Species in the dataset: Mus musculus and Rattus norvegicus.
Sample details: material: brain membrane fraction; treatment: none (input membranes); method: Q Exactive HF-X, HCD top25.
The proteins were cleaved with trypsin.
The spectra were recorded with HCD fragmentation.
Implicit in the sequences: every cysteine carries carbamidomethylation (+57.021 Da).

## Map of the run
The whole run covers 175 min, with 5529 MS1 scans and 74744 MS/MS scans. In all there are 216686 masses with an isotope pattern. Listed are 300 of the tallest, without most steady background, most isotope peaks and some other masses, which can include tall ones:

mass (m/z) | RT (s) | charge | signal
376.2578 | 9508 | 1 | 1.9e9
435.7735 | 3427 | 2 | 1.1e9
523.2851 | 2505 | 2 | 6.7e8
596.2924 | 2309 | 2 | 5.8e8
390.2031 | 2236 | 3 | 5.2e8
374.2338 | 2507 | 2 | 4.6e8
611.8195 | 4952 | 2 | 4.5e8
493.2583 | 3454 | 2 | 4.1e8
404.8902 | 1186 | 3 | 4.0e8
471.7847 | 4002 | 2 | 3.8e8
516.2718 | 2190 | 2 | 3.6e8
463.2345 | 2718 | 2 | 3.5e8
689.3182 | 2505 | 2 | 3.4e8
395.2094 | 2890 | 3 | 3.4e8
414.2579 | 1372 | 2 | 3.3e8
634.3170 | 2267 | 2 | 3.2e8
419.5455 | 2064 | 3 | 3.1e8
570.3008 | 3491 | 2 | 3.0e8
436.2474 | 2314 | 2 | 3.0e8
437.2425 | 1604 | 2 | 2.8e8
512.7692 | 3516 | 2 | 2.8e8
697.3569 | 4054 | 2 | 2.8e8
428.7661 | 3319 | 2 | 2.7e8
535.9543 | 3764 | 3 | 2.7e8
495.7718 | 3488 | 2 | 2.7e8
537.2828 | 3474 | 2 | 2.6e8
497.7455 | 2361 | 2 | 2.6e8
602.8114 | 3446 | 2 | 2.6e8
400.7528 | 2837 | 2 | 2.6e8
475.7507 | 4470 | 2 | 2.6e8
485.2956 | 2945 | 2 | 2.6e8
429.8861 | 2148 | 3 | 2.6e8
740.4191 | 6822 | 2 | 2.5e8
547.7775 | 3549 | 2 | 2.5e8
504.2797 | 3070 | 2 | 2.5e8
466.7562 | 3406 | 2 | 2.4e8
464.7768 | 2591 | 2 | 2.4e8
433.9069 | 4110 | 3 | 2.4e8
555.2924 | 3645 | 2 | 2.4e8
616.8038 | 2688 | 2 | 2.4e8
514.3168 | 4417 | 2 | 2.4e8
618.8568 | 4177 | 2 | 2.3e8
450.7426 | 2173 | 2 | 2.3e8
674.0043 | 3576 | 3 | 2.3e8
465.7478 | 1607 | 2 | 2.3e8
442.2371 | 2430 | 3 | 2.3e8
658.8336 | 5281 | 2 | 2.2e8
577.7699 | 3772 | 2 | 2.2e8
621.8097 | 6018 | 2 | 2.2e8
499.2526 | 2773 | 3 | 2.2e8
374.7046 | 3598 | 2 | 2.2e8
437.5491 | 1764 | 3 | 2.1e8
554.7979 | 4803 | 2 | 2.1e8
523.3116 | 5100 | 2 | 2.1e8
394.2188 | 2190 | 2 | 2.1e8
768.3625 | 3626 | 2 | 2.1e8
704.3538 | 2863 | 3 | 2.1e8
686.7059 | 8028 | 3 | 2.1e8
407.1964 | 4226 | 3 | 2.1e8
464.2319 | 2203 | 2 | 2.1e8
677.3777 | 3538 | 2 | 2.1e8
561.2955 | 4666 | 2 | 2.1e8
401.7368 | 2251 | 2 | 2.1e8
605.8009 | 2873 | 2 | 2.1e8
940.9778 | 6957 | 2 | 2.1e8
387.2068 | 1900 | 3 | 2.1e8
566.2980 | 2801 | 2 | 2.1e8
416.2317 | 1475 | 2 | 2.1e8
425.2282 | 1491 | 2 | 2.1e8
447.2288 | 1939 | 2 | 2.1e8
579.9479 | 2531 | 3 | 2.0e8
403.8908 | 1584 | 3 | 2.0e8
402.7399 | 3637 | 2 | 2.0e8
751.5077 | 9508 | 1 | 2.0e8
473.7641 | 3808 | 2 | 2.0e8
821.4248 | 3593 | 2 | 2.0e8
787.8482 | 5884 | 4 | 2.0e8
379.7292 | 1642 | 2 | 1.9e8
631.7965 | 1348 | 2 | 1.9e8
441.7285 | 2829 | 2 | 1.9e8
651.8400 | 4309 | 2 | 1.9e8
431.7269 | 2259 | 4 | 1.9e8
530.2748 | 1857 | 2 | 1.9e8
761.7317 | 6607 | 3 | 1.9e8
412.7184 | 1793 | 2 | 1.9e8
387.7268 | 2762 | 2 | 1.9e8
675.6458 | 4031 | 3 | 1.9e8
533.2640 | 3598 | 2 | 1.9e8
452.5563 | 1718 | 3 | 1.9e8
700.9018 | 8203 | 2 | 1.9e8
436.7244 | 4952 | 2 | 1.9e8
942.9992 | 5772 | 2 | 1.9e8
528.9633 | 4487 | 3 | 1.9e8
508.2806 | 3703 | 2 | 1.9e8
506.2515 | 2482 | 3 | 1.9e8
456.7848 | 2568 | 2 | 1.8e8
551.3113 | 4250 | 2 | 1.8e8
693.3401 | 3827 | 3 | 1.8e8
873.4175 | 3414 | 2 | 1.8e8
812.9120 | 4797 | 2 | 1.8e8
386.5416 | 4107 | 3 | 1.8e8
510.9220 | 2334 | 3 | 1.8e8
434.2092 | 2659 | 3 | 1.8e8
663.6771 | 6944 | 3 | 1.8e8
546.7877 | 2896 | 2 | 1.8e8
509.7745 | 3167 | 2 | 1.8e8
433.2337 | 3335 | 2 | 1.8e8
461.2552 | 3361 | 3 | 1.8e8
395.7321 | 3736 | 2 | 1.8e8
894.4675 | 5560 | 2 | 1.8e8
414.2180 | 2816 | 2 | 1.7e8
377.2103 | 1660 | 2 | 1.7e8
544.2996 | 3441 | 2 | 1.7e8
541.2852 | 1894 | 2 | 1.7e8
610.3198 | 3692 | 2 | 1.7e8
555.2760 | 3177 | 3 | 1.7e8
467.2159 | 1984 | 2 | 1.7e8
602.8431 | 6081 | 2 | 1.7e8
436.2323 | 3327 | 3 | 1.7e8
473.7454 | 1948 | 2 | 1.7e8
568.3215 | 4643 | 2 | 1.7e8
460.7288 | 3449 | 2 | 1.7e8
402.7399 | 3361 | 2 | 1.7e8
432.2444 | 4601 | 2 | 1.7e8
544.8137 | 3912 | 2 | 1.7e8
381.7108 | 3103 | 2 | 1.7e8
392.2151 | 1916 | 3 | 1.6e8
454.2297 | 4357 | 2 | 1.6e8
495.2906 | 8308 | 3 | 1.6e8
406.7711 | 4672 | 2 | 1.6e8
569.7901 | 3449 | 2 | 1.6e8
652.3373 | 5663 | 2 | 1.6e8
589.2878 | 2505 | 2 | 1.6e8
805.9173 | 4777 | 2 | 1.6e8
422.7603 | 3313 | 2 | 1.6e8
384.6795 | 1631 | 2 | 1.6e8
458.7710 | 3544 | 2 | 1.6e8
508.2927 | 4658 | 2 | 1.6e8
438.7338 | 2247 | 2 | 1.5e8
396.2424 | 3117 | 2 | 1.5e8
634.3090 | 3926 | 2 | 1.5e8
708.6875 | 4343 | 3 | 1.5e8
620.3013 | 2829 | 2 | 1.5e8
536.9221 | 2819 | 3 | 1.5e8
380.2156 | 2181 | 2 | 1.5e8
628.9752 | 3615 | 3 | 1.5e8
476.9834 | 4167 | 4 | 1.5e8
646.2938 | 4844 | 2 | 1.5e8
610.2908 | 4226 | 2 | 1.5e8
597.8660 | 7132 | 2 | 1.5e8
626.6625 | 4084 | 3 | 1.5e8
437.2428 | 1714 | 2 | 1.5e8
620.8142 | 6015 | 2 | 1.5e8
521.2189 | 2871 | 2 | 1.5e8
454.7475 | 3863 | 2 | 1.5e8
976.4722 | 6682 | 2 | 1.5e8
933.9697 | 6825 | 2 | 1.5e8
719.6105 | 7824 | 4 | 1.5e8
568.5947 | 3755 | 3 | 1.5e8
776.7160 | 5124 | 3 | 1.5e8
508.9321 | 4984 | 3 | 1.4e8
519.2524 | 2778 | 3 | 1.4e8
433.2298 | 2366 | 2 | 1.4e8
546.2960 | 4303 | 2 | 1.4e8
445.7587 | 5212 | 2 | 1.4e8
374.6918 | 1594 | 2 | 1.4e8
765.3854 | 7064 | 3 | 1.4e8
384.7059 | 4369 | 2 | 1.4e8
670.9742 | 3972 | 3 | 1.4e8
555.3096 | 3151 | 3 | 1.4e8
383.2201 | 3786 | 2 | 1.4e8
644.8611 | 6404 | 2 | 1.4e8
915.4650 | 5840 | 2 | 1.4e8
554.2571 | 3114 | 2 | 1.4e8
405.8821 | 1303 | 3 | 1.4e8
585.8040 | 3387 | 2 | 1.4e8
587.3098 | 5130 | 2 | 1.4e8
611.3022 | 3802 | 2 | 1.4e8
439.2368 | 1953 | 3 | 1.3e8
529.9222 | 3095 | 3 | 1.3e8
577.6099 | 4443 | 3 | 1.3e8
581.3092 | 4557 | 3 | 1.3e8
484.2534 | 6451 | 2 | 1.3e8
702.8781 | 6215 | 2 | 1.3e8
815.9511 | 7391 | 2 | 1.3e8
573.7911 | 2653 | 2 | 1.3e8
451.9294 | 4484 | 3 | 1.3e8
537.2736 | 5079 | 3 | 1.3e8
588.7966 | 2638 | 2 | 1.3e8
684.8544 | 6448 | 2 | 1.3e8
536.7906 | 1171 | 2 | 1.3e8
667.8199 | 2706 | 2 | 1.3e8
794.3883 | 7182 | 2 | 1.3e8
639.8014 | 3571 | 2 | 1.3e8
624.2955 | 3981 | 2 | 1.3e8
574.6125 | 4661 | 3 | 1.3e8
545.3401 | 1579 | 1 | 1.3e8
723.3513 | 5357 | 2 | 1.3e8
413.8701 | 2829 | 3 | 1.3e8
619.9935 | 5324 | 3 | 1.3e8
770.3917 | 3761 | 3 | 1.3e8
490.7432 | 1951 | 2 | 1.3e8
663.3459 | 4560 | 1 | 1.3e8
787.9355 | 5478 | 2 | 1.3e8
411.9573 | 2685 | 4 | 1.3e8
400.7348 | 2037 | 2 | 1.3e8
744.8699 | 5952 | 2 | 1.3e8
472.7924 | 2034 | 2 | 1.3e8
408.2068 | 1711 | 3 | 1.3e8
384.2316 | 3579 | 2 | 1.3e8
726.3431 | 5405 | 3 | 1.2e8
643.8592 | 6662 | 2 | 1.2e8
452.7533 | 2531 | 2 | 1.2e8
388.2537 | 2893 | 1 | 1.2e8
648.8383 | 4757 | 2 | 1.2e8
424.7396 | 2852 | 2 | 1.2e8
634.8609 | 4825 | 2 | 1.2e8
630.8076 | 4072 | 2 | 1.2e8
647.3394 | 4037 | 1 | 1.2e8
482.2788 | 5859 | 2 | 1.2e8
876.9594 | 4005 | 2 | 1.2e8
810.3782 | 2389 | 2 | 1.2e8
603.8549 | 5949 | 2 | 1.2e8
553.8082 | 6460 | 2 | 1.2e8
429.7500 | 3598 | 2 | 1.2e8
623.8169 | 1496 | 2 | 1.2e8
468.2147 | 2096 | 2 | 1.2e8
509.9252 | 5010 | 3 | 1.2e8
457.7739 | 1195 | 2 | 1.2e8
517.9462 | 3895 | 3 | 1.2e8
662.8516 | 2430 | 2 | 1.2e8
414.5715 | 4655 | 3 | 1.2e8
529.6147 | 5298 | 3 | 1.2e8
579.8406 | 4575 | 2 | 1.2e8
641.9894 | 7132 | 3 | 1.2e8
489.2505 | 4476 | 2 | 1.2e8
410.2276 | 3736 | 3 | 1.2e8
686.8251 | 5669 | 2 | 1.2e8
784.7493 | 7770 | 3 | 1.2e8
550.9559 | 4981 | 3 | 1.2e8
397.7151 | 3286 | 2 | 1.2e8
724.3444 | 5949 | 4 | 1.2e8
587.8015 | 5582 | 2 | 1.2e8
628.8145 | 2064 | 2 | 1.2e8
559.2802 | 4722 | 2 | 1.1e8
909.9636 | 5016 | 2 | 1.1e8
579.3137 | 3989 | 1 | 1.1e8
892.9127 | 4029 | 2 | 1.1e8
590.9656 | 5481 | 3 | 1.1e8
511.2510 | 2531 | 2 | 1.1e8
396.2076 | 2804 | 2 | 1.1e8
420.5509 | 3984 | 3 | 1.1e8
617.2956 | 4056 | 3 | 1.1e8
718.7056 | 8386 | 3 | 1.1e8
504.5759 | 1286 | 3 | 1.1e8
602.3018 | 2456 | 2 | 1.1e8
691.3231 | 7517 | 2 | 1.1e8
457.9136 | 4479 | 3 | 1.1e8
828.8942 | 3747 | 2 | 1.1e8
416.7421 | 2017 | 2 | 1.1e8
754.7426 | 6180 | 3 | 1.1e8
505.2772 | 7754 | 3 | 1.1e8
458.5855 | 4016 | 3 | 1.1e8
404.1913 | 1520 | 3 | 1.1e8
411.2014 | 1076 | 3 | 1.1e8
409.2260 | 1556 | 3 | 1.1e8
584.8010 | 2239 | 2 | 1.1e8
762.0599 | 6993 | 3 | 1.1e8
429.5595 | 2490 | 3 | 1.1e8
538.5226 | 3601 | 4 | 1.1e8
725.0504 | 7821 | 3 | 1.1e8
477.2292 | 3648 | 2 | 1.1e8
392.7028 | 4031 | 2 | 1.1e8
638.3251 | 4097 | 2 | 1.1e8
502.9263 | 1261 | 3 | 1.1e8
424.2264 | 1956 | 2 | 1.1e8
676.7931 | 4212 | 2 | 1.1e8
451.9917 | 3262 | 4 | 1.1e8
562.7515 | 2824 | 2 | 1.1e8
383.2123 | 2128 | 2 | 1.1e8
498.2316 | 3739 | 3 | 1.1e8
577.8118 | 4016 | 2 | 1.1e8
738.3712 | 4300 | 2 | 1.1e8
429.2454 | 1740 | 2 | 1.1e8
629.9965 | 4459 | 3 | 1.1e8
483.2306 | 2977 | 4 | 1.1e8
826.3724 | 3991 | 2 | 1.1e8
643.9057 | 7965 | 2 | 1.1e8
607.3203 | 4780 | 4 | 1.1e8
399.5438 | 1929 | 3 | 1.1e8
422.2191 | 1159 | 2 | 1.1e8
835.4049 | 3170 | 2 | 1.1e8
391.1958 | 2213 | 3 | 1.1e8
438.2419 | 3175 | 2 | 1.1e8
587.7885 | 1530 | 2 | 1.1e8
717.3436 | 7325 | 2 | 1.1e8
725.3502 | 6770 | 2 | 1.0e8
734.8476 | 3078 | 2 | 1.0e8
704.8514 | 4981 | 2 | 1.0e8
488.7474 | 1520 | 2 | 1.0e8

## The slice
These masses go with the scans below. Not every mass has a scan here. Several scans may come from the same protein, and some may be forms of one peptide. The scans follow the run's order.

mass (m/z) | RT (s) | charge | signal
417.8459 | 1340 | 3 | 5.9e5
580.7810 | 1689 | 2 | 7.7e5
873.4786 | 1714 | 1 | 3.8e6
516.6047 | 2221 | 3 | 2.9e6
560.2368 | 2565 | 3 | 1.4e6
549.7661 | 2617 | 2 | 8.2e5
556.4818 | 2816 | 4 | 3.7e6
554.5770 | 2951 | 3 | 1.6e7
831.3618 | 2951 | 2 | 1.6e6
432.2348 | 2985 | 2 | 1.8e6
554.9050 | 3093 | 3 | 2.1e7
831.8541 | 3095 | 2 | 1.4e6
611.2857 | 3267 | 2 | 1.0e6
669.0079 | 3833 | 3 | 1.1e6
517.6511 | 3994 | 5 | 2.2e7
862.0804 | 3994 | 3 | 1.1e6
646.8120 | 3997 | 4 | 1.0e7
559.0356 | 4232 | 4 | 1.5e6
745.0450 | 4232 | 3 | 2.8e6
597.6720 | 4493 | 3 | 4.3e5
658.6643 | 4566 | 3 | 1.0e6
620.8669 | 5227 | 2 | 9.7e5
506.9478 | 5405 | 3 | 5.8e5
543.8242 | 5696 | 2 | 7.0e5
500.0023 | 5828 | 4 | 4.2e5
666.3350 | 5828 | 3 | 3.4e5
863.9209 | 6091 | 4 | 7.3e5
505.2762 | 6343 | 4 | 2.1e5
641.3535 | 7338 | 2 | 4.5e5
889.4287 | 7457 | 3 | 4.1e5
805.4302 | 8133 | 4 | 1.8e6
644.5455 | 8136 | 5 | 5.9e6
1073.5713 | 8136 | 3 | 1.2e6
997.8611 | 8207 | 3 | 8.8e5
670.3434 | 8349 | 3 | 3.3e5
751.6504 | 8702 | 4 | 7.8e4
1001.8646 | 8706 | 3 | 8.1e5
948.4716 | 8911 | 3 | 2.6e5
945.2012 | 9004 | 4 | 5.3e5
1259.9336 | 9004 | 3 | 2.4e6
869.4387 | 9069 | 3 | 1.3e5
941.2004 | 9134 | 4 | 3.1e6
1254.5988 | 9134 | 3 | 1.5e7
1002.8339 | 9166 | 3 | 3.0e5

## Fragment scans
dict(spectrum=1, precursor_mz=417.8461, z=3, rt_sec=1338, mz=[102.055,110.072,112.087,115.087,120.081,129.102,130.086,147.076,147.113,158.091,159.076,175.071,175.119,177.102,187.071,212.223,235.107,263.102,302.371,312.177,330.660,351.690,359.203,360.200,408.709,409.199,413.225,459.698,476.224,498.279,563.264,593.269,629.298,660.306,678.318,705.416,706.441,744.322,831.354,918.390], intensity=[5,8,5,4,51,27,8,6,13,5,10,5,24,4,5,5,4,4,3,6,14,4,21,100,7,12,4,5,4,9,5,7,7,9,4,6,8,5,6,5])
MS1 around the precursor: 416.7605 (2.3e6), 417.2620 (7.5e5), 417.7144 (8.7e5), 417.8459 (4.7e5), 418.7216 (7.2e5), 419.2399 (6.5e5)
Assignments: Imm-E 102.055, Imm-H 110.072, Imm-R-NH3 112.087, Imm-F 120.081, y1-NH3 158.091, y1 175.119, a2 235.107, b2 263.102, y2 312.177, y3 413.225, y8^2 459.698, y5 629.298, y6 744.322, y7 831.354, y8 918.390
Call: FDASSDSETHR [secure, 99%]

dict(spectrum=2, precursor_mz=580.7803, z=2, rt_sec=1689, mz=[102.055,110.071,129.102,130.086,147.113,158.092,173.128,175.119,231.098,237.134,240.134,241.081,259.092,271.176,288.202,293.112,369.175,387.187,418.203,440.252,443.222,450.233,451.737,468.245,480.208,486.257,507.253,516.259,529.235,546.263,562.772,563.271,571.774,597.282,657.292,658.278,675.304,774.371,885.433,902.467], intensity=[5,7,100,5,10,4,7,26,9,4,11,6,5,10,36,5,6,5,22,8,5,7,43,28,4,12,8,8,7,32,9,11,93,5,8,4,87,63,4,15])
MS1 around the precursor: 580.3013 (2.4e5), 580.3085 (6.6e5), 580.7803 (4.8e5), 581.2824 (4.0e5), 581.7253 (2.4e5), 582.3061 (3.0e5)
Assignments: a1 102.055, y1-NH3 158.092, y1 175.119, a2 231.098, b2-H2O 241.081, b2 259.092, b3-H2O 369.175, b3 387.187, y4 418.203, y8-NH3^2 443.222, y8^2 451.737, b4-H2O 468.245, b4 486.257, y9-H2O^2 507.253, y9^2 516.259, y5-NH3 529.235, y5 546.263, parent-H2O^2 571.774, b5-H2O 597.282, y6-H2O 657.292, y6-NH3 658.278, y6 675.304, y7 774.371, y8-NH3 885.433, y8 902.467
Call: EEKVEQGGER [secure, 99%]

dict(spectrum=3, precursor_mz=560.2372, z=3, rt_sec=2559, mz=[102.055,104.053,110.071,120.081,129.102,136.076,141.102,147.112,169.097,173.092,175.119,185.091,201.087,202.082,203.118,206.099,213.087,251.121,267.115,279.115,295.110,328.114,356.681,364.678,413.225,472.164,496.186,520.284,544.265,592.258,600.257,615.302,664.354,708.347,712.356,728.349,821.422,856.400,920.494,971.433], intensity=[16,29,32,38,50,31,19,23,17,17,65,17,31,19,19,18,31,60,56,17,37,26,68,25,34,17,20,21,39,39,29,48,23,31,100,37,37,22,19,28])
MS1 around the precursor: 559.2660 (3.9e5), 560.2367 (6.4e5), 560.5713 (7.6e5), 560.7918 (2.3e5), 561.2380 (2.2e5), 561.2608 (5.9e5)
Assignments: Imm-M 104.053, Imm-H 110.071, Imm-F 120.081, internal PA-CO 141.102, internal PA 169.097, y1 175.119, internal SP 185.091, internal SN 202.082, internal PD 213.087, a2 267.115, b2 295.110, internal PDN(deam) 328.114, y6^2 356.681, y3 413.225, internal PDN(deam)GS 472.164, b4 496.186, y4 544.265, y11^2 592.258, y5 615.302, y6 712.356, y8 856.400, y9 971.433
Call: M(ox)FSNPDN(deam)GSPAMTHR [uncertain, 40%]

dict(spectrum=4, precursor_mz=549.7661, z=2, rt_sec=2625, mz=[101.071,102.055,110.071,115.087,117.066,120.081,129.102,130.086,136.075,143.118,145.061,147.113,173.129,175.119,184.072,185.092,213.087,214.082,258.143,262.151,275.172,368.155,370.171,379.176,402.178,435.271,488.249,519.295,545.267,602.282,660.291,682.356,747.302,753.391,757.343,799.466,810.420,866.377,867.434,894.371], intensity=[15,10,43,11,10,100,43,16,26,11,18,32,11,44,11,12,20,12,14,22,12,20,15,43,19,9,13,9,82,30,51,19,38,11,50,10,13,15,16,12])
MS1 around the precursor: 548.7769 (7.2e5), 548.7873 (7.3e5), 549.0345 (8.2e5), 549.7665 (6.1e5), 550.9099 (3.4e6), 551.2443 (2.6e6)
Assignments: Imm-Q 101.071, a2 117.066, y1-H2O 129.102, y1-NH3 130.086, Imm-Y 136.075, b2 145.061, y1 147.113, b3-H2O 214.082, y2-NH3 258.143, y2 275.172, y4 519.295, y5 682.356, y6 753.391, y7 810.420, y8 867.434
Call: GSSGGAYMLQK [secure, 99%]

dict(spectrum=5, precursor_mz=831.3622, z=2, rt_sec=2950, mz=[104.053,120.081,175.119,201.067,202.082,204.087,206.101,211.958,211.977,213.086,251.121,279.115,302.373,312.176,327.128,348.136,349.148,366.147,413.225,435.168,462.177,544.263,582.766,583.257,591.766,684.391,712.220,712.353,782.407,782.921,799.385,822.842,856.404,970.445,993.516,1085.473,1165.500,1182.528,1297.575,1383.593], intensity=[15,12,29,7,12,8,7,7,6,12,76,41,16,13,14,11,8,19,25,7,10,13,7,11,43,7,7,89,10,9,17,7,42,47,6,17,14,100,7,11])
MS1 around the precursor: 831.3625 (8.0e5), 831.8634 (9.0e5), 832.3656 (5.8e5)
Assignments: Imm-M 104.053, Imm-F 120.081, y1 175.119, internal SN 202.082, internal PD 213.086, a2 251.121, b2 279.115, y2 312.176, internal NPD 327.128, b3-H2O 348.136, internal FSN 349.148, b3 366.147, y3 413.225, b4-H2O 462.177, y4 544.263, y11-H2O^2 582.766, y11-NH3^2 583.257, y11^2 591.766, y6 712.353, y7 799.385, parent-NH3^2 822.842, y8 856.404, y9 970.445, y10 1085.473, y11-NH3 1165.500, y11 1182.528, y13 1383.593
Call: MFSNPDNGSPAMTHR [secure, 99%]

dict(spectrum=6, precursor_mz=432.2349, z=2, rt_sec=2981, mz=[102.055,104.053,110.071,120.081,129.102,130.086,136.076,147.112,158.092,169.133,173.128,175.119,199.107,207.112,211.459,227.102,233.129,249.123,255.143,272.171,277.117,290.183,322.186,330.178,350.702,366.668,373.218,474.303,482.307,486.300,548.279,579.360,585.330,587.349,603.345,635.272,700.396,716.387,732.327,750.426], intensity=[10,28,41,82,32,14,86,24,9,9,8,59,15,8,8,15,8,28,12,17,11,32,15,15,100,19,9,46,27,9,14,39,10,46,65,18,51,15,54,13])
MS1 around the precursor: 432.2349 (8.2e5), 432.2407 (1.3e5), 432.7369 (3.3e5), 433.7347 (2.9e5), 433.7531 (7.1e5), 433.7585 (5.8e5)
Assignments: nothing assigned
Call: unassigned

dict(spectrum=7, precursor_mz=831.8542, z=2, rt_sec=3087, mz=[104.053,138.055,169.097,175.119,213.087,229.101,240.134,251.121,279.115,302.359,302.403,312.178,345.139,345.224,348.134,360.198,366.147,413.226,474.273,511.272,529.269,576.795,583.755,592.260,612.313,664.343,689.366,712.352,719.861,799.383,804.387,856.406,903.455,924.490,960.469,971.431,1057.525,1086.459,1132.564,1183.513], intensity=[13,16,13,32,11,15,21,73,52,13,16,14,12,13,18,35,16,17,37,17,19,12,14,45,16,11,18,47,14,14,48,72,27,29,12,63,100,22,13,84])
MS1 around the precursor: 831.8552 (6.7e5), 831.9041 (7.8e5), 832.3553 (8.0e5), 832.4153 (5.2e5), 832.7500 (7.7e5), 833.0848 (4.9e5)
Compared with scan 5, the neutral mass is about 0.98 Da heavier. Recurring here: that scan's b2, b3, y1, y2, y3, y6, y7 and y8. Moved by the same mass, divided by the ion's charge: scan 5's y9 to 971.431, y10 to 1086.459, y11 to 1183.513, y11^2 to 592.260.
Assignments: Imm-M 104.053, internal PA 169.097, y1 175.119, internal PD 213.087, a2 251.121, b2 279.115, y2 312.178, b3-H2O 348.134, b3 366.147, y3 413.226, y11^2 592.260, y6 712.352, y7 799.383, y8 856.406, y9 971.431, y10 1086.459, y11 1183.513
Call: MFSNPDN(deam)GSPAMTHR [secure, 99%]

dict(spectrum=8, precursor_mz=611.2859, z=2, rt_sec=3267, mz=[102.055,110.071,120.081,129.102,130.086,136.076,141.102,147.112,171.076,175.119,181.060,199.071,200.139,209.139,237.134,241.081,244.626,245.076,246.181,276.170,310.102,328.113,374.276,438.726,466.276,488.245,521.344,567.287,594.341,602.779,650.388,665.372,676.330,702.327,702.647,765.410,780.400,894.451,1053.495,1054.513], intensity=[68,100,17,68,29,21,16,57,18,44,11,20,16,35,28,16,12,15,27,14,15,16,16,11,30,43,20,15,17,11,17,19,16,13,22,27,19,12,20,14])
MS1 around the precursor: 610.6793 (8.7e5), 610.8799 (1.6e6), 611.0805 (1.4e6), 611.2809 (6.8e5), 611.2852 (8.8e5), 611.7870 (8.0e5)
Assignments: Imm-E 102.055, Imm-F 120.081, y1-H2O 129.102, y1-NH3 130.086, y1 147.112, a2 171.076, b2-H2O 181.060, b2 199.071, y2 246.181, b3-H2O 310.102, b3 328.113, y3 374.276, y7-H2O^2 438.726, y4 521.344, y5 650.388, y6 765.410, y7 894.451
Call: (pyro)-QSEEDEFKVK [secure, 99%]

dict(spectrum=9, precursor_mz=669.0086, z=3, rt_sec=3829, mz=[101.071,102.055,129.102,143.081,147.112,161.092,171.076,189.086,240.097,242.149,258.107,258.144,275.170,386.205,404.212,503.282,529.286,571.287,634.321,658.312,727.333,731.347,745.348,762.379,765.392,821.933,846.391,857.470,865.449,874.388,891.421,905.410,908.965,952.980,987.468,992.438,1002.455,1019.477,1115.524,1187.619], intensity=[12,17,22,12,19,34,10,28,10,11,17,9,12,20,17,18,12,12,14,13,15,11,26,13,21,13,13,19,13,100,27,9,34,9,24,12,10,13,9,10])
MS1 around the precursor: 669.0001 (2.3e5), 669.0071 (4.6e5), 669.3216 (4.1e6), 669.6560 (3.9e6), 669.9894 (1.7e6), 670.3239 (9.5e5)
Assignments: Imm-Q 101.071, Imm-E 102.055, y1-H2O 129.102, y1 147.112, a2 161.092, b2-H2O 171.076, b2 189.086, b3-H2O 258.107, y4 503.282, y13^2 765.392, y14^2 821.933, y7 857.470, y15^2 865.449, b9 905.410, y16^2 908.965, y10 1187.619
Call: TSSSLNDISDKPEKDQLK [secure, 98%]

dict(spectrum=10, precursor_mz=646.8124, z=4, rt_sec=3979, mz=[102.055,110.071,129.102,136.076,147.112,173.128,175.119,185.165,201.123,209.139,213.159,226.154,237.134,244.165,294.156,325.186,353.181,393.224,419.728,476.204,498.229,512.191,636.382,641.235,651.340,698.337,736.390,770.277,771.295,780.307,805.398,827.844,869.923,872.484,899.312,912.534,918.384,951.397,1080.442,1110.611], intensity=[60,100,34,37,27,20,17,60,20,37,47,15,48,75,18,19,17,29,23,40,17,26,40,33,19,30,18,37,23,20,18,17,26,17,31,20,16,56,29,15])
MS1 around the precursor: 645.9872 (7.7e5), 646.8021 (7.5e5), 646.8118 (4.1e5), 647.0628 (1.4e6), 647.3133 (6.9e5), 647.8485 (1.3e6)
Assignments: Imm-E 102.055, Imm-H 110.071, y1-H2O 129.102, Imm-Y 136.076, y1 147.112, a2 209.139, y2-H2O 226.154, b2 237.134, y2 244.165, internal GVH 294.156, internal GVHV 393.224, b4 512.191, y6 636.382, b5 641.235, b6 770.277, b13^2 780.307, b14-H2O^2 827.844, b7 899.312, y8 912.534, b15^2 918.384
Call: HVCDEEEVEGHHTIYIGVHVPK [secure, 99%]

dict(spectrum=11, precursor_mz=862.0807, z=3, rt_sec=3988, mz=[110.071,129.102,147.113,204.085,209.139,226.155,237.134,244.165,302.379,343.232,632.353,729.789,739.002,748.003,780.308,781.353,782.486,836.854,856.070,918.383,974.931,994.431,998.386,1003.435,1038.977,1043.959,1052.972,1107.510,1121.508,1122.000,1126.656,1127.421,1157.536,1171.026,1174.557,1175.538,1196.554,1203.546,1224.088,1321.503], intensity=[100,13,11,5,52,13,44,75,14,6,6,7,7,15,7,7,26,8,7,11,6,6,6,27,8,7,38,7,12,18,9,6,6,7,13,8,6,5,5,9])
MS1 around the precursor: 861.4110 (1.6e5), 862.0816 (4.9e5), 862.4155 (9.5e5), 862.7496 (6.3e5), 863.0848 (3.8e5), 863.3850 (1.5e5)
Same neutral mass as scan 10, at another charge and at about the same time. Recurring here: scan 10's b2, b13^2, b15^2, y1 and y2.
Assignments: Imm-H 110.071, y1-H2O 129.102, y1 147.113, a2 209.139, y2-H2O 226.155, b2 237.134, y2 244.165, y3 343.232, y11^2 632.353, b12^2 729.789, b13^2 780.308, b14^2 836.854, parent-H2O^3 856.070, b15^2 918.383, b16^2 974.931, b17-H2O^2 994.431, b8 998.386, b17^2 1003.435, b18-H2O^2 1043.959, b18^2 1052.972, b19^2 1121.508, b19^2 13C 1122.000, y10 1126.656, b9 1127.421, b20^2 1171.026, y20^2 1174.557, y21^2 1224.088, b11 1321.503
Call: HVCDEEEVEGHHTIYIGVHVPK [secure, 99%]

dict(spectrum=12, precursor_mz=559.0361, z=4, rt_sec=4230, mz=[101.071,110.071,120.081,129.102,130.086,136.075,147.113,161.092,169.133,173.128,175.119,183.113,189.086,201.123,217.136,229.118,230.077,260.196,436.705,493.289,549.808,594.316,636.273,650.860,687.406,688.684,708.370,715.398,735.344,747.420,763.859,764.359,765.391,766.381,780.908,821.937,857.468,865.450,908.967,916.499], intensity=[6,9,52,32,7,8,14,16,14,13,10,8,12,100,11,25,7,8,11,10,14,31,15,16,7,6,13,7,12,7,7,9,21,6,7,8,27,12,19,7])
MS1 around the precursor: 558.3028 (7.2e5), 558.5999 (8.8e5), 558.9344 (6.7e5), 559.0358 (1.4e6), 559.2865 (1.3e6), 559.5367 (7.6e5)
Relative to scan 9, the neutral mass is about 228.11 Da heavier. Shared peaks include that scan's y1, y7, y13^2, y14^2, y15^2 and y16^2.
Assignments: Imm-Q 101.071, y1-H2O 129.102, y1-NH3 130.086, y1 147.113, internal TS-CO 161.092, internal TS 189.086, a2 201.123, b2 229.118, internal ND 230.077, y2 260.196, y8^2 493.289, y10^2 594.316, y11^2 650.860, y12^2 708.370, y13^2 765.391, y14^2 821.937, y7 857.468, y15^2 865.450, y16^2 908.967
Call: N(deam)LTSSSLNDISDKPEKDQLK [probable, 95%]

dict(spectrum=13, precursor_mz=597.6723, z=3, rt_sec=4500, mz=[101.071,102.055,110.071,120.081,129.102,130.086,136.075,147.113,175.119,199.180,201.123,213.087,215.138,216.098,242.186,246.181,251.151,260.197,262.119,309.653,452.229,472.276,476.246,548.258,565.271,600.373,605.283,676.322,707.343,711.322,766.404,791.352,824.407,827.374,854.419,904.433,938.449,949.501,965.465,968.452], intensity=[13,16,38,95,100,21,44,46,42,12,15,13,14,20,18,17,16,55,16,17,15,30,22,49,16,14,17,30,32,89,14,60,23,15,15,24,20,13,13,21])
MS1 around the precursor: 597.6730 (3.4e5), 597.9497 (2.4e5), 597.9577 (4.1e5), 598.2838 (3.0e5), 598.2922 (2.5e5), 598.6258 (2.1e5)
Assignments: Imm-Q 101.071, Imm-E 102.055, Imm-H 110.071, y1-H2O 129.102, y1-NH3 130.086, y1 147.113, y2-H2O 242.186, y2 260.197, y4 472.276, b5 565.271, y5 600.373, b14^2 766.404, b9 965.465
Call: IADHQIETGLLKPDLK [probable, 90%]

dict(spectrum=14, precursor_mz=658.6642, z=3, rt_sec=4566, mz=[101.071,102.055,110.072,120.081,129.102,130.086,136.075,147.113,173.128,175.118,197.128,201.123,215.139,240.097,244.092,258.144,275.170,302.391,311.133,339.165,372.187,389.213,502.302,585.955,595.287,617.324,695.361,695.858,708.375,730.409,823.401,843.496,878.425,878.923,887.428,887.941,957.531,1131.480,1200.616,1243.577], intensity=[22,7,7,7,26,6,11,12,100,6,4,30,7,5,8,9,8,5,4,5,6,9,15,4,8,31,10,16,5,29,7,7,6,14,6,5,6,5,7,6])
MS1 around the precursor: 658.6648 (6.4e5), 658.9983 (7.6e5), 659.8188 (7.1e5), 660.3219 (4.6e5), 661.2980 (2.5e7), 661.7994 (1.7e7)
Assignments: Imm-Q 101.071, Imm-E 102.055, y1-H2O 129.102, y1-NH3 130.086, y1 147.113, a2 173.128, b2 201.123, internal QD 244.092, y2-NH3 258.144, y2 275.170, y3-NH3 372.187, y3 389.213, y4 502.302, y5 617.324, y12^2 708.375, y6 730.409, y14^2 823.401, y7 843.496, y15-H2O^2 878.425, y15-NH3^2 878.923, y15^2 887.428, y15^2 13C 887.941, y8 957.531, b10 1131.480, y10 1200.616
Call: SLQDDSKNENLLDLNQK [secure, 99%]

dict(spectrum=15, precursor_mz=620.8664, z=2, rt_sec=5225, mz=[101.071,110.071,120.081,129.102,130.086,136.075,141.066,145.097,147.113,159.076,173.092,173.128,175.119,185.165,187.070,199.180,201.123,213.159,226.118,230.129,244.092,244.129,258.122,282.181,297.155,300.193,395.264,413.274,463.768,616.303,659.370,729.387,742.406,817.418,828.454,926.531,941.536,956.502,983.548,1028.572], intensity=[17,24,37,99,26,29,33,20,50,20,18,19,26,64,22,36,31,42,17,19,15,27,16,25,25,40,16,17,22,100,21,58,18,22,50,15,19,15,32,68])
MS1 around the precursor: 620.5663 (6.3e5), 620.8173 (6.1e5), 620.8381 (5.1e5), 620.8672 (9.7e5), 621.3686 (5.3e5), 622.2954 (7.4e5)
Assignments: Imm-Q 101.071, internal LS-CO 173.128, y1 175.119, a2 185.165, internal LS 201.123, b2 213.159, internal PQ 226.118, b3-H2O 282.181, b3 300.193, b4-H2O 395.264, b4 413.274, y5 616.303, y6 729.387, y7 828.454, y8 941.536, y9 1028.572
Call: VLSLVIPQSER [secure, 99%]

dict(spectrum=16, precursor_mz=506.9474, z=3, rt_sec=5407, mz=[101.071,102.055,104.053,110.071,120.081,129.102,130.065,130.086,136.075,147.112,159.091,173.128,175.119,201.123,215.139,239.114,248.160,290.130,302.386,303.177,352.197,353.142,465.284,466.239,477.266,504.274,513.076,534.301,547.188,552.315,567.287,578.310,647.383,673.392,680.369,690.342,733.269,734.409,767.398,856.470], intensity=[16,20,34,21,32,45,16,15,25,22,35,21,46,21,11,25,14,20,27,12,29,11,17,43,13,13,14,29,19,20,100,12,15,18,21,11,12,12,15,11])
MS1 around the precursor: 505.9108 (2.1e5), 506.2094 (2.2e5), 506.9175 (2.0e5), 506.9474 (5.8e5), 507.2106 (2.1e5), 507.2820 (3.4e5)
Assignments: Imm-Q 101.071, Imm-H 110.071, Imm-Y 136.075, internal LS-CO 173.128, y1 175.119, internal LS 201.123, internal LT 215.139, b2 239.114, y2 303.177, b3 352.197, b4 465.284, y3 466.239, b5-H2O 534.301, b5 552.315, y4 567.287, b6-H2O 647.383, y5 680.369, b7-H2O 734.409, y6 767.398
Call: THLLSLSSLTYQR [secure, 99%]

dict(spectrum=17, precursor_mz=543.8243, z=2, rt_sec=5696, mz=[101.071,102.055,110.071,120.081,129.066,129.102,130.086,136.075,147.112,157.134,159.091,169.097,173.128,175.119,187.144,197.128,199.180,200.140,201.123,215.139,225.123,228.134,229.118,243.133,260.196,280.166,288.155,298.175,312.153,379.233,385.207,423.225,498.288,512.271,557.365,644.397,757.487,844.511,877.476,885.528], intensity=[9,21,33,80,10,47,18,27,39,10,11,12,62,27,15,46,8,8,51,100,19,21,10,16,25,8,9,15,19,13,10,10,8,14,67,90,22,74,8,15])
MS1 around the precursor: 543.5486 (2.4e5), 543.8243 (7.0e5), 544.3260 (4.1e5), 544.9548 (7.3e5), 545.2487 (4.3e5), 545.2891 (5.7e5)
Assignments: a1 102.055, y1-H2O 129.102, y1-NH3 130.086, y1 147.112, internal LS-CO 173.128, internal LS 201.123, a2 215.139, b2-H2O 225.123, b2 243.133, y2 260.196, internal LSP-H2O 280.166, internal SLS 288.155, internal LSP 298.175, b3-H2O 312.153, internal SLSP 385.207, b5-H2O 512.271, y5 557.365, y6 644.397, y8 844.511
Call: ELSLSPSLLK [secure, 99%]

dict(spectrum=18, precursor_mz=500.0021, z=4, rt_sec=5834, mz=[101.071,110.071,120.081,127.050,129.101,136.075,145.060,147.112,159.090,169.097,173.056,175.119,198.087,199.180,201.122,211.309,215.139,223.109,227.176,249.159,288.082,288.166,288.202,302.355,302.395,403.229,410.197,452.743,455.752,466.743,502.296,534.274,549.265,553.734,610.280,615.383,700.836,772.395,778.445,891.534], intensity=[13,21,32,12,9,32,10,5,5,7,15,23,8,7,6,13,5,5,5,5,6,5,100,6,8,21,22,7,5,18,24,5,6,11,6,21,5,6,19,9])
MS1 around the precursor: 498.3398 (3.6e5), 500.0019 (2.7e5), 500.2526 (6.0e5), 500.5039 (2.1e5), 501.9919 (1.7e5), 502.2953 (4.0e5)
Assignments: Imm-Q 101.071, Imm-H 110.071, Imm-F 120.081, Imm-Y 136.075, a2 145.060, internal PA 169.097, b2 173.056, y1 175.119, b3 288.082, y2 288.202, y3 403.229, y4 502.296, b10^2 553.734, b11^2 610.280, y5 615.383, y6 778.445, y7 891.534
Call: DGDPAFHTHQLYLVDLR [secure, 99%]

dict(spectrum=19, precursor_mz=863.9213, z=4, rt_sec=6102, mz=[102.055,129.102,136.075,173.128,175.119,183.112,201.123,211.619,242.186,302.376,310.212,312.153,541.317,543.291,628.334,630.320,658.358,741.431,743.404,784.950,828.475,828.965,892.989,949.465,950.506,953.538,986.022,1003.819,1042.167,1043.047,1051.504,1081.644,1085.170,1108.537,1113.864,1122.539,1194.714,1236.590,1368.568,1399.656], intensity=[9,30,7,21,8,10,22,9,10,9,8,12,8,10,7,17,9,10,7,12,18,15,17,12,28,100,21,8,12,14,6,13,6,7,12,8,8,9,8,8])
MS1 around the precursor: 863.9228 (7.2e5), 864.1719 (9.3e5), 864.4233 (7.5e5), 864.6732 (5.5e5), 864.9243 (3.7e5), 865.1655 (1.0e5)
Assignments: Imm-E 102.055, Imm-Y 136.075, a2 173.128, y1 175.119, b2-H2O 183.112, b2 201.123, internal LK 242.186, b3-H2O 312.153, y10^2 541.317, y5 543.291, y6 630.320, y14^2 741.431, y7 743.404, y15^2 784.950, y16^2 828.475, y16^2 13C 828.965, y17^2 892.989, y18^2 950.506, y9 953.538, y19^2 986.022, y20^2 1043.047, y10 1081.644, y31^3 1113.864, y11 1194.714, b12 1368.568
Call: ISEN(deam)YSDKSDVENADESSSSILKPLISPAAER [favoured, 65%]; ISENYSDKSDVENADESSSSILKPLISPAAER with an M+1 precursor [outside chance, 10%]; ISENYSDKSDVEN(deam)ADESSSSILKPLISPAAER [outside chance, 5%]

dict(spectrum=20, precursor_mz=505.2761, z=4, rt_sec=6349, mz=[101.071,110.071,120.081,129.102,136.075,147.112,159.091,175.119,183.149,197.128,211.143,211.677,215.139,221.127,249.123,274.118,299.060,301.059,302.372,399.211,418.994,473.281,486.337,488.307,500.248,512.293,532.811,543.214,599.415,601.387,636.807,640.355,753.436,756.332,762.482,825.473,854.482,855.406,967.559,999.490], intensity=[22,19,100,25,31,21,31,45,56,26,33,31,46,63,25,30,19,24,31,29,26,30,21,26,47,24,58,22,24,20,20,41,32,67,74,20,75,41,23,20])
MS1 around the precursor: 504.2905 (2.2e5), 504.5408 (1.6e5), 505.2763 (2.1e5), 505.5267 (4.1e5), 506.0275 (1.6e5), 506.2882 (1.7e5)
Assignments: Imm-Q 101.071, Imm-H 110.071, Imm-F 120.081, y1 175.119, internal PL-CO 183.149, internal VP 197.128, internal PL 211.143, internal LT 215.139, y3 399.211, y4 512.293, y9^2 532.811, b4 543.214, y5 640.355, y6 753.436, b6 756.332, y7 854.482, b7 855.406, y8 967.559
Call: EHFEVNVVPLTIQLSHR [secure, 99%]

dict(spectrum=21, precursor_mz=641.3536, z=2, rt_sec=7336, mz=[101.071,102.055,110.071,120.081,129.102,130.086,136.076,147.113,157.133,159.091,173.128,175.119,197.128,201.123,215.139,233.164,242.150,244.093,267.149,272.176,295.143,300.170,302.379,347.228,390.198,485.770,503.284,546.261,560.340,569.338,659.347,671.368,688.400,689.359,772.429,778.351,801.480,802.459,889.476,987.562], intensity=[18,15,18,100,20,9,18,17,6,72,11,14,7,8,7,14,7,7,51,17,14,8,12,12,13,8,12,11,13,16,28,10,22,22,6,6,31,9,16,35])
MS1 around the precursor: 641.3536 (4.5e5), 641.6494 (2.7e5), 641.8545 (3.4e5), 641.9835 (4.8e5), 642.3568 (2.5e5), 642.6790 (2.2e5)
Assignments: Imm-Q 101.071, Imm-F 120.081, y1-H2O 129.102, y1-NH3 130.086, y1 147.113, Imm-W 159.091, internal SL-CO 173.128, internal SL 201.123, internal IQ 242.150, a2 267.149, internal WI-CO 272.176, b2 295.143, internal WI 300.170, y3 347.228, y8-NH3^2 485.770, y5 560.340, y6-NH3 671.368, y6 688.400, y7 801.480, y8 987.562
Call: FFWIQNVSLK [secure, 99%]

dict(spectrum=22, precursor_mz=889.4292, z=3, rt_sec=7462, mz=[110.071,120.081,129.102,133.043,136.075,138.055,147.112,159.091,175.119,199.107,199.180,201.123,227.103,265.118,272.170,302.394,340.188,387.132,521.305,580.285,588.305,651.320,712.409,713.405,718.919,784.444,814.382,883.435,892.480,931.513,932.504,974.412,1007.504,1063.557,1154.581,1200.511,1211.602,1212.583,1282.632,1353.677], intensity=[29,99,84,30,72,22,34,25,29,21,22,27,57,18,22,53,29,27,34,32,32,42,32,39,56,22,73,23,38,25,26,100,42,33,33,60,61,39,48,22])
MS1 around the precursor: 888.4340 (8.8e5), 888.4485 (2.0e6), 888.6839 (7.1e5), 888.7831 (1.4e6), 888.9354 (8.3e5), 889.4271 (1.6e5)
Assignments: Imm-H 110.071, Imm-F 120.081, y1-H2O 129.102, Imm-C(cam) 133.043, Imm-Y 136.075, y1 147.112, internal PE-CO 199.107, internal SL 201.123, internal PE 227.103, internal PEL 340.188, internal CPE 387.132, y4 521.305, b6 580.285, b7 651.320, b8 814.382, y8 892.480, b9 974.412, y9 1007.504, y10 1154.581, b11 1200.511, y11 1211.602, y12 1282.632, y13 1353.677
Call: HGGSLQAYCPELAAGFDGNSIFNLK [secure, 99%]

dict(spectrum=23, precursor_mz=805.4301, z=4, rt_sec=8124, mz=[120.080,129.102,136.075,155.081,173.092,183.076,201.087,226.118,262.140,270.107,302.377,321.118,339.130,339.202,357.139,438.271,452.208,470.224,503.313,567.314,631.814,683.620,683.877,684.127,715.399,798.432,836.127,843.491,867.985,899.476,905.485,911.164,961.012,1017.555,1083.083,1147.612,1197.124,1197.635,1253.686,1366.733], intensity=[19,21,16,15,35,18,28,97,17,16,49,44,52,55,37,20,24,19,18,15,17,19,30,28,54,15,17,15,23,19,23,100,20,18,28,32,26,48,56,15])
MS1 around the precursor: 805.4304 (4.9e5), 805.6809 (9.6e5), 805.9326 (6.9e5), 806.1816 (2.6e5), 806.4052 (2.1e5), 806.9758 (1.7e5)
Assignments: y1-H2O 129.102, a2 173.092, b2-H2O 183.076, b2 201.087, internal PQ 226.118, y2 262.140, b3-H2O 270.107, internal LPQ 339.202, b4-H2O 357.139, internal PQLV 438.271, b5-H2O 470.224, y4 503.313, internal PQLVE 567.314, y6 715.399, y21^3 798.432, y22^3 836.127, y7 843.491, y15^2 867.985, y24^3 911.164, y17^2 961.012, y18^2 1017.555, y19^2 1083.083, y20^2 1147.612, y21^2 1197.124, y21^2 13C 1197.635, y22^2 1253.686
Call: EASSLPQLVEMIADHQIETGLLKPDLKDK [probable, 90%]

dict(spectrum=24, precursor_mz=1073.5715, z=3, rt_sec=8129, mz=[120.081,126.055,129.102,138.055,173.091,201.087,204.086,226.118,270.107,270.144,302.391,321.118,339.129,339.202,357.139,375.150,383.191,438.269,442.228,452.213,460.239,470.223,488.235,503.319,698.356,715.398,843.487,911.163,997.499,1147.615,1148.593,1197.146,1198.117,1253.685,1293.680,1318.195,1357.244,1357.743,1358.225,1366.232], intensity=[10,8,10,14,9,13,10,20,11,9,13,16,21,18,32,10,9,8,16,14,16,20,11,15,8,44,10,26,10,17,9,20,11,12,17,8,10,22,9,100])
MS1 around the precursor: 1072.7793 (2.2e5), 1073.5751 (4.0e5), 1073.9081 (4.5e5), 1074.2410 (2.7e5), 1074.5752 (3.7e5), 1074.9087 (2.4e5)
Same neutral mass as scan 23, at another charge and at about the same time. Recurring here: that scan's b2, y4, y6, y7, y20^2, y21^2 and y22^2.
Assignments: y1-H2O 129.102, a2 173.091, b2 201.087, internal PQ 226.118, b3-H2O 270.107, internal LPQ 339.202, b4-H2O 357.139, b4 375.150, internal PQLV 438.269, a5 460.239, b5-H2O 470.223, b5 488.235, y4 503.319, internal PQLVEM 698.356, y6 715.398, y7 843.487, y20^2 1147.615, y21^2 1197.146, y22^2 1253.685, y24-H2O^2 1357.244, y24-NH3^2 1357.743, y24-NH3^2 13C 1358.225, y24^2 1366.232
Call: EASSLPQLVEMIADHQIETGLLKPDLKDK [probable, 90%]

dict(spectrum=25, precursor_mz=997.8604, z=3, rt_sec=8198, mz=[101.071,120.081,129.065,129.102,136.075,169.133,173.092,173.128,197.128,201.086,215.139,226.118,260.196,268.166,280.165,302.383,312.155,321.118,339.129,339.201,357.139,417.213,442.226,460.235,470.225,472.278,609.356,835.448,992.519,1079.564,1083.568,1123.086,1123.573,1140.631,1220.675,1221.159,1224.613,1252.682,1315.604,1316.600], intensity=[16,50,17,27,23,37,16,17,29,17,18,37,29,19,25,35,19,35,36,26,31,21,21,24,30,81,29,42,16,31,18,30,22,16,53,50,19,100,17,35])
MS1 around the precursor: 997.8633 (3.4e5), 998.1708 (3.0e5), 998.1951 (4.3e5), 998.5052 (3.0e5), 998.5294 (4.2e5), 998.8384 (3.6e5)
Compared with scan 24, this peptide measures about 227.13 Da lighter. Recurring here: that scan's b2. Moved by the same mass, divided by the ion's charge: scan 24's y21^2 to 1083.568 (y19^2 here), y24^2 to 1252.682 (y22^2 here).
Assignments: Imm-Q 101.071, y1-H2O 129.102, a2 173.092, b2 201.086, y2 260.196, internal LPQ 339.201, b4-H2O 357.139, b5-H2O 470.225, y4 472.278, y19^2 1083.568, y22-CH4SO^2 1220.675, y22-CH4SO^2 13C 1221.159, y22^2 1252.682
Call: EASSLPQLVEM(ox)IADHQIETGLLKPDLK [uncertain, 60%]

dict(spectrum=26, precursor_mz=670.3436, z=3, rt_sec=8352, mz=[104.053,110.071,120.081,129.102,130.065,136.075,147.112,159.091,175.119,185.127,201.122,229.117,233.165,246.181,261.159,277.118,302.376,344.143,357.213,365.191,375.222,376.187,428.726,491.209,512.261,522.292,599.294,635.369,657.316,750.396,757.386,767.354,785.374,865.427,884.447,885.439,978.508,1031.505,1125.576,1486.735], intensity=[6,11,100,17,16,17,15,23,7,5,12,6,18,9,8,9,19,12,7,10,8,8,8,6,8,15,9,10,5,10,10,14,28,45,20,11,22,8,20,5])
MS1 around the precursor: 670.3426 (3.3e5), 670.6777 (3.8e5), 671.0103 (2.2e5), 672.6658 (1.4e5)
Assignments: Imm-H 110.071, Imm-F 120.081, y1-H2O 129.102, y1 147.112, Imm-W 159.091, internal LD-CO 201.122, internal LD 229.117, internal FL-CO 233.165, y2 246.181, internal FL 261.159, internal FE 277.118, internal LDD 344.143, y3-H2O 357.213, b3 365.191, y3 375.222, internal FLD 376.187, internal FLDD 491.209, b4 512.261, y4 522.292, b5 599.294, y5 635.369, y6 750.396, b6-H2O 767.354, b6 785.374, y7 865.427, b7 884.447, b7 13C 885.439, y8 978.508, b8 1031.505, y9 1125.576
Call: VQHFSWVFLDDIFEVK [secure, 99%]

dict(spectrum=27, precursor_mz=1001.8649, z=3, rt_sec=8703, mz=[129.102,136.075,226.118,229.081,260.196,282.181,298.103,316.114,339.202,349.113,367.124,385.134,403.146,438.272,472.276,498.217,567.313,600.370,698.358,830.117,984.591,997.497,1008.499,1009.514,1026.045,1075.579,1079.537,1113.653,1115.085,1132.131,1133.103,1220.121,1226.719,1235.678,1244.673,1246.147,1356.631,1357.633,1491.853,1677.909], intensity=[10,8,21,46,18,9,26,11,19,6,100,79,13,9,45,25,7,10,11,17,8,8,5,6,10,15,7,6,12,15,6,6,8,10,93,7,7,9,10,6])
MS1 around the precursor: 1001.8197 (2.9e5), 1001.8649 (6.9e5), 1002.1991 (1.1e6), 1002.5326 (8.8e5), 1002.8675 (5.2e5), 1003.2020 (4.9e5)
Against scan 13, the neutral mass is about 1212.58 Da heavier. The peaks in common include scan 13's y2, y4 and y5.
Assignments: y1-H2O 129.102, internal PQ 226.118, b2 229.081, y2 260.196, b3-H2O 298.103, b3 316.114, internal LPQ 339.202, b4-H2O 385.134, b4 403.146, internal PQLV 438.272, y4 472.276, b5-H2O 498.217, internal PQLVE 567.313, y5 600.370, internal PQLVEM 698.358, y18^2 1026.045, y19^2 1075.579, y10 1113.653, y20^2 1132.131, y22-H2O^2 1235.678, y22^2 1244.673, y13 1491.853, y15 1677.909
Call: (fo)-EASSLPQLVEMIADHQIETGLLKPDLK [probable, 90%]

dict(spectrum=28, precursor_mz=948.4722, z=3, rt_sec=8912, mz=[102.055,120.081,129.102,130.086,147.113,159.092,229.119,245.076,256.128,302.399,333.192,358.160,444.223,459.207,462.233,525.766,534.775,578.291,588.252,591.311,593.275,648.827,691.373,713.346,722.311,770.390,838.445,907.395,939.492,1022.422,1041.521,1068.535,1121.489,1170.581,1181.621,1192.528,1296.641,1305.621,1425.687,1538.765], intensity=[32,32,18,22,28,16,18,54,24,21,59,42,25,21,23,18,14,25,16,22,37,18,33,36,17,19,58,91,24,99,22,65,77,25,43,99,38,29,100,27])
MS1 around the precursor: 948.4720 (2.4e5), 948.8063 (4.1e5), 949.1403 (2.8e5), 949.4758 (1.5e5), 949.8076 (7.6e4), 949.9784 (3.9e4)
Assignments: Imm-E 102.055, Imm-F 120.081, y1-H2O 129.102, y1-NH3 130.086, y1 147.113, Imm-W 159.092, internal LD 229.119, internal DE 245.076, b3 256.128, y2 333.192, internal ELD 358.160, y3-H2O 444.223, internal TELD 459.207, y3 462.233, b6 578.291, y10-NH3^2 588.252, y4 593.275, b7 691.373, y5 722.311, b8 838.445, y7 907.395, b9 939.492, y8 1022.422, b10 1068.535, y9 1121.489, b11 1181.621, y10 1192.528, b12 1296.641, y11 1305.621, b13 1425.687, b14 1538.765
Call: SPAPPQLFTELDELLAVDGQEMEWK [favoured, 80%]; PSAPPQLFTELDELLAVDGQEMEWK [outside chance, 10%]
The order of two neighbouring residues is in doubt.

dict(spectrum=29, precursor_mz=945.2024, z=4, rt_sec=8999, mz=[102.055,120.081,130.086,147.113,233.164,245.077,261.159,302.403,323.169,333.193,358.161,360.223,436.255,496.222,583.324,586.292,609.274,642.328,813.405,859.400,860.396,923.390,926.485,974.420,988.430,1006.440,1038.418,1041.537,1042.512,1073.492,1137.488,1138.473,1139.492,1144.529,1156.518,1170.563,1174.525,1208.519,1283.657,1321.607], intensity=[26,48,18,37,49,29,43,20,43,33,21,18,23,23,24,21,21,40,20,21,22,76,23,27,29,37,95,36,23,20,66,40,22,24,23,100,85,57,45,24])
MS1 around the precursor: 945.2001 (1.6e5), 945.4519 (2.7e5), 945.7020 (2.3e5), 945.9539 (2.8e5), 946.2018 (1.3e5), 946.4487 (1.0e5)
Assignments: Imm-E 102.055, Imm-F 120.081, y1-NH3 130.086, y1 147.113, a2 233.164, internal ED 245.077, b2 261.159, internal PPQ 323.169, y2 333.193, internal ELD 358.161, internal PPQL 436.255, internal PPQLF 583.324, y4 609.274, y7-CH4SO 859.400, y7-CH4SO 13C 860.396, y7 923.390, y8-CH4SO 974.420, b9-H2O 988.430, b9 1006.440, y8 1038.418, y9-CH4SO 1073.492, y9 1137.488, y9 13C 1138.473, y9 13C2 1139.492, y10-CH4SO 1144.529, b11-H2O 1156.518, b11 1174.525, y10 1208.519, y11 1321.607
Call: FILGEEDDSPAPPQLFTELDELLAVDGQEM(ox)EWK [probable, 90%]

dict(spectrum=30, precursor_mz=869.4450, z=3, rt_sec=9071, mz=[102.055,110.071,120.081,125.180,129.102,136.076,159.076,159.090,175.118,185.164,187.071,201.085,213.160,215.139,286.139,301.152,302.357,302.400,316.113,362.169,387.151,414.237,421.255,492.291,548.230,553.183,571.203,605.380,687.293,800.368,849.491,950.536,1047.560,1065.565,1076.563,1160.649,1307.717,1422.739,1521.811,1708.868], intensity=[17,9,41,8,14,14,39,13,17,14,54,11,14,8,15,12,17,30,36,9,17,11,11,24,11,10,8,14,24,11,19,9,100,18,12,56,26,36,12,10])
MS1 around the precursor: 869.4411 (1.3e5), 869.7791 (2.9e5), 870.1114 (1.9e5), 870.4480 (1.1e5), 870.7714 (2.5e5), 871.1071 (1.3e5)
Assignments: Imm-E 102.055, Imm-F 120.081, a2 159.076, y1 175.118, internal VL-CO 185.164, b2 187.071, internal AE 201.085, internal VL 213.160, internal VGE 286.139, internal SNV 301.152, b3 316.113, internal VDF 362.169, b4 387.151, internal SNVL 414.237, y3 421.255, y4 492.291, b6-NH3 571.203, y5 605.380, b7 687.293, y7 849.491, y8 950.536, y9 1047.560, y10 1160.649, y11 1307.717, y12 1422.739, y13 1521.811
Call: DAEASNVLVGEVDFLD(-h2o)TPFIAFVR [favoured, 80%]; DAEASNVLVGEVDFLDT(-h2o)PFIAFVR [outside chance, 10%]
Too few site-determining ions to place the modification firmly.

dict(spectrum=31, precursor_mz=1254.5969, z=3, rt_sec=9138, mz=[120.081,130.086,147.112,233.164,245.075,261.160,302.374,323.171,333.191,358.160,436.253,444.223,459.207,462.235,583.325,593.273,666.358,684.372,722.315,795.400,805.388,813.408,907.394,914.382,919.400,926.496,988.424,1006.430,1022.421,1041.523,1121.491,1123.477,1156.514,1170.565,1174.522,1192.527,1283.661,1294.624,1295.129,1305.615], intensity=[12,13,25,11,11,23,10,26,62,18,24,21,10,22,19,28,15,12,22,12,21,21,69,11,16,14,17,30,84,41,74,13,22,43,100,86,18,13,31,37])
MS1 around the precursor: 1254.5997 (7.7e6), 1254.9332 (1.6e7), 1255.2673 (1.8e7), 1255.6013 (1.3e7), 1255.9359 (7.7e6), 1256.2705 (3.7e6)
Relative to scan 29, this peptide measures about 16.01 Da lighter. Shared peaks include scan 29's b2, b9, b11, y1 and y2. Moved by the same mass: scan 29's y4 to 593.273, y7 to 907.394, y8 to 1022.421, y9 to 1121.491, y10 to 1192.527.
Assignments: Imm-F 120.081, y1-NH3 130.086, y1 147.112, a2 233.164, internal ED 245.075, b2 261.160, internal PPQ 323.171, y2 333.191, internal ELD 358.160, internal PPQL 436.253, y3-H2O 444.223, internal TELD 459.207, y3 462.235, internal PPQLF 583.325, y4 593.273, internal PPQLFT 684.372, y5 722.315, y7 907.394, b8 919.400, b9-H2O 988.424, b9 1006.430, y8 1022.421, y9 1121.491, b11-H2O 1156.514, b11 1174.522, y10 1192.527, y22^2 1294.624, y22^2 13C 1295.129, y11 1305.615
Call: FILGEEDDSPAPPQLFTELDELLAVDGQEMEWK [probable, 90%]

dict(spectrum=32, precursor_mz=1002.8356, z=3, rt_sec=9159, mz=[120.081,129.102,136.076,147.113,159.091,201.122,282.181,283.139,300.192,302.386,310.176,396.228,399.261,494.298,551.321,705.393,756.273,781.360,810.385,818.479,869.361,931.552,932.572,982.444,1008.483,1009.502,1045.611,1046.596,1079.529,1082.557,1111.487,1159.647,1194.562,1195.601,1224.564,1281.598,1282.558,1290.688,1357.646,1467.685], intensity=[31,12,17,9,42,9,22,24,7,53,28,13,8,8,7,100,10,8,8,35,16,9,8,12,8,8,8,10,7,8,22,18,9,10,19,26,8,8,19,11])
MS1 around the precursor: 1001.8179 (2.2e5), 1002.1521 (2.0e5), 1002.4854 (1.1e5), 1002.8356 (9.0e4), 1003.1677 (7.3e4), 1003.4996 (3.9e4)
Assignments: Imm-F 120.081, y1-H2O 129.102, Imm-Y 136.076, y1 147.113, Imm-W 159.091, internal PNA 283.139, y2 310.176, internal LPNA 396.228, y4 494.298, y6 705.393, b7 756.273, y7 818.479, b8 869.361, y8 931.552, b9 982.444, y9 1045.611, b10 1111.487, y10 1159.647, b11 1224.564, b12 1281.598, y11 1290.688, b13 1467.685
Call: SDDTAEHLLELGWFTMNNLLPNAIYK with an M+1 precursor [probable, 90%]

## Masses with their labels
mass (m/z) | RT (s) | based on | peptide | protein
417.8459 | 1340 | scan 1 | FDASSDSETHR | Cep97
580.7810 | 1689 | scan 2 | EEKVEQGGER | Slc4a4
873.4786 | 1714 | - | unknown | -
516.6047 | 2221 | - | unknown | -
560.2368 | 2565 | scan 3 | M(ox)FSNPDN(deam)GSPAMTHR (only a guess) | Slc4a4, if the peptide is right
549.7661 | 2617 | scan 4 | GSSGGAYMLQK | Bltp2
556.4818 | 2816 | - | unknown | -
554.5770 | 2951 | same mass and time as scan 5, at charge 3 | MFSNPDNGSPAMTHR | Slc4a4
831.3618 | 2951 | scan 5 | MFSNPDNGSPAMTHR | Slc4a4
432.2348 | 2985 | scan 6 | unknown | -
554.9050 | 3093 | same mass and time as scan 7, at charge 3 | MFSNPDN(deam)GSPAMTHR | Slc4a4
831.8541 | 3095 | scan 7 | MFSNPDN(deam)GSPAMTHR | Slc4a4
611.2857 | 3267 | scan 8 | (pyro)-QSEEDEFKVK | Pakap
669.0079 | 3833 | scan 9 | TSSSLNDISDKPEKDQLK | Slc4a4
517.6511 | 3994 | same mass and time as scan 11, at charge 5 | HVCDEEEVEGHHTIYIGVHVPK | Slc4a4
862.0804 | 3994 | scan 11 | HVCDEEEVEGHHTIYIGVHVPK | Slc4a4
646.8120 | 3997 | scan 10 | HVCDEEEVEGHHTIYIGVHVPK | Slc4a4
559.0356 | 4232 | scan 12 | N(deam)LTSSSLNDISDKPEKDQLK | Slc4a4
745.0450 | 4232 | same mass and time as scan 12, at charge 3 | N(deam)LTSSSLNDISDKPEKDQLK | Slc4a4
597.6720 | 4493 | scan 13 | IADHQIETGLLKPDLK | Slc4a4
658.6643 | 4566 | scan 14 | SLQDDSKNENLLDLNQK | Bltp2
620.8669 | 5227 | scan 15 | VLSLVIPQSER | Bltp2
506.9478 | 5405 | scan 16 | THLLSLSSLTYQR | Bltp2
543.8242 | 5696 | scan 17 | ELSLSPSLLK | Bltp2
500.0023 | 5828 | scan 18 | DGDPAFHTHQLYLVDLR | Bltp2
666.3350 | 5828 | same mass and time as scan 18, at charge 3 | DGDPAFHTHQLYLVDLR | Bltp2
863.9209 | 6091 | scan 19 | ISEN(deam)YSDKSDVENADESSSSILKPLISPAAER (uncertain) | Slc4a4, if the peptide is right
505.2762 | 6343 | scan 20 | EHFEVNVVPLTIQLSHR | Bltp2
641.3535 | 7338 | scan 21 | FFWIQNVSLK | Bltp2
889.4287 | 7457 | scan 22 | HGGSLQAYCPELAAGFDGNSIFNLK | Bltp2
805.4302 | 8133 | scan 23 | EASSLPQLVEMIADHQIETGLLKPDLKDK | Slc4a4
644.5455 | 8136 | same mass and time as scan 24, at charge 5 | EASSLPQLVEMIADHQIETGLLKPDLKDK | Slc4a4
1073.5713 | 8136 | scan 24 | EASSLPQLVEMIADHQIETGLLKPDLKDK | Slc4a4
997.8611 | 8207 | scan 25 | EASSLPQLVEM(ox)IADHQIETGLLKPDLK (uncertain) | Slc4a4, if the peptide is right
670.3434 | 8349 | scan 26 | VQHFSWVFLDDIFEVK | Bltp2
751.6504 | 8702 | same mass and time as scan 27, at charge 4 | (fo)-EASSLPQLVEMIADHQIETGLLKPDLK | Slc4a4
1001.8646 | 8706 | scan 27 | (fo)-EASSLPQLVEMIADHQIETGLLKPDLK | Slc4a4
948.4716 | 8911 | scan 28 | SPAPPQLFTELDELLAVDGQEMEWK (uncertain) | Slc4a4, if the peptide is right
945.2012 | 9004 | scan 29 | FILGEEDDSPAPPQLFTELDELLAVDGQEM(ox)EWK | Slc4a4
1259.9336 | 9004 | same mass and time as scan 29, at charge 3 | FILGEEDDSPAPPQLFTELDELLAVDGQEM(ox)EWK | Slc4a4
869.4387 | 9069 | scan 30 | DAEASNVLVGEVDFLD(-h2o)TPFIAFVR (site uncertain) | Slc4a4
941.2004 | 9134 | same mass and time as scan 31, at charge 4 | FILGEEDDSPAPPQLFTELDELLAVDGQEMEWK | Slc4a4
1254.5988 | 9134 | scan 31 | FILGEEDDSPAPPQLFTELDELLAVDGQEMEWK | Slc4a4
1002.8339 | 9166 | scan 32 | SDDTAEHLLELGWFTMNNLLPNAIYK with an M+1 precursor | Bltp2

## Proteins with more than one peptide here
- Scans 2, 5, 7, 9, 10, 11, 12, 13, 23, 24, 27, 29, 30 and 31: 10 peptides of Electrogenic sodium bicarbonate cotransporter 1 (Slc4a4, O88343). These scans cover residues 16-37, 94-126, 135-144, 175-203, 237-271 and 281-304 of its 1079 residues. Scans 3, 19, 25 and 28 may belong here too.
- Scans 4, 14, 15, 16, 17, 18, 20, 21, 22, 26 and 32: 11 peptides of Bridge-like lipid transfer protein family member 2 (Bltp2, Q5SYL3). These scans cover residues 49-58, 119-128, 545-555, 762-786, 874-889, 1413-1425, 1439-1455, 1528-1538, 1841-1857, 1945-1970 and 2004-2020 of its 2234 residues.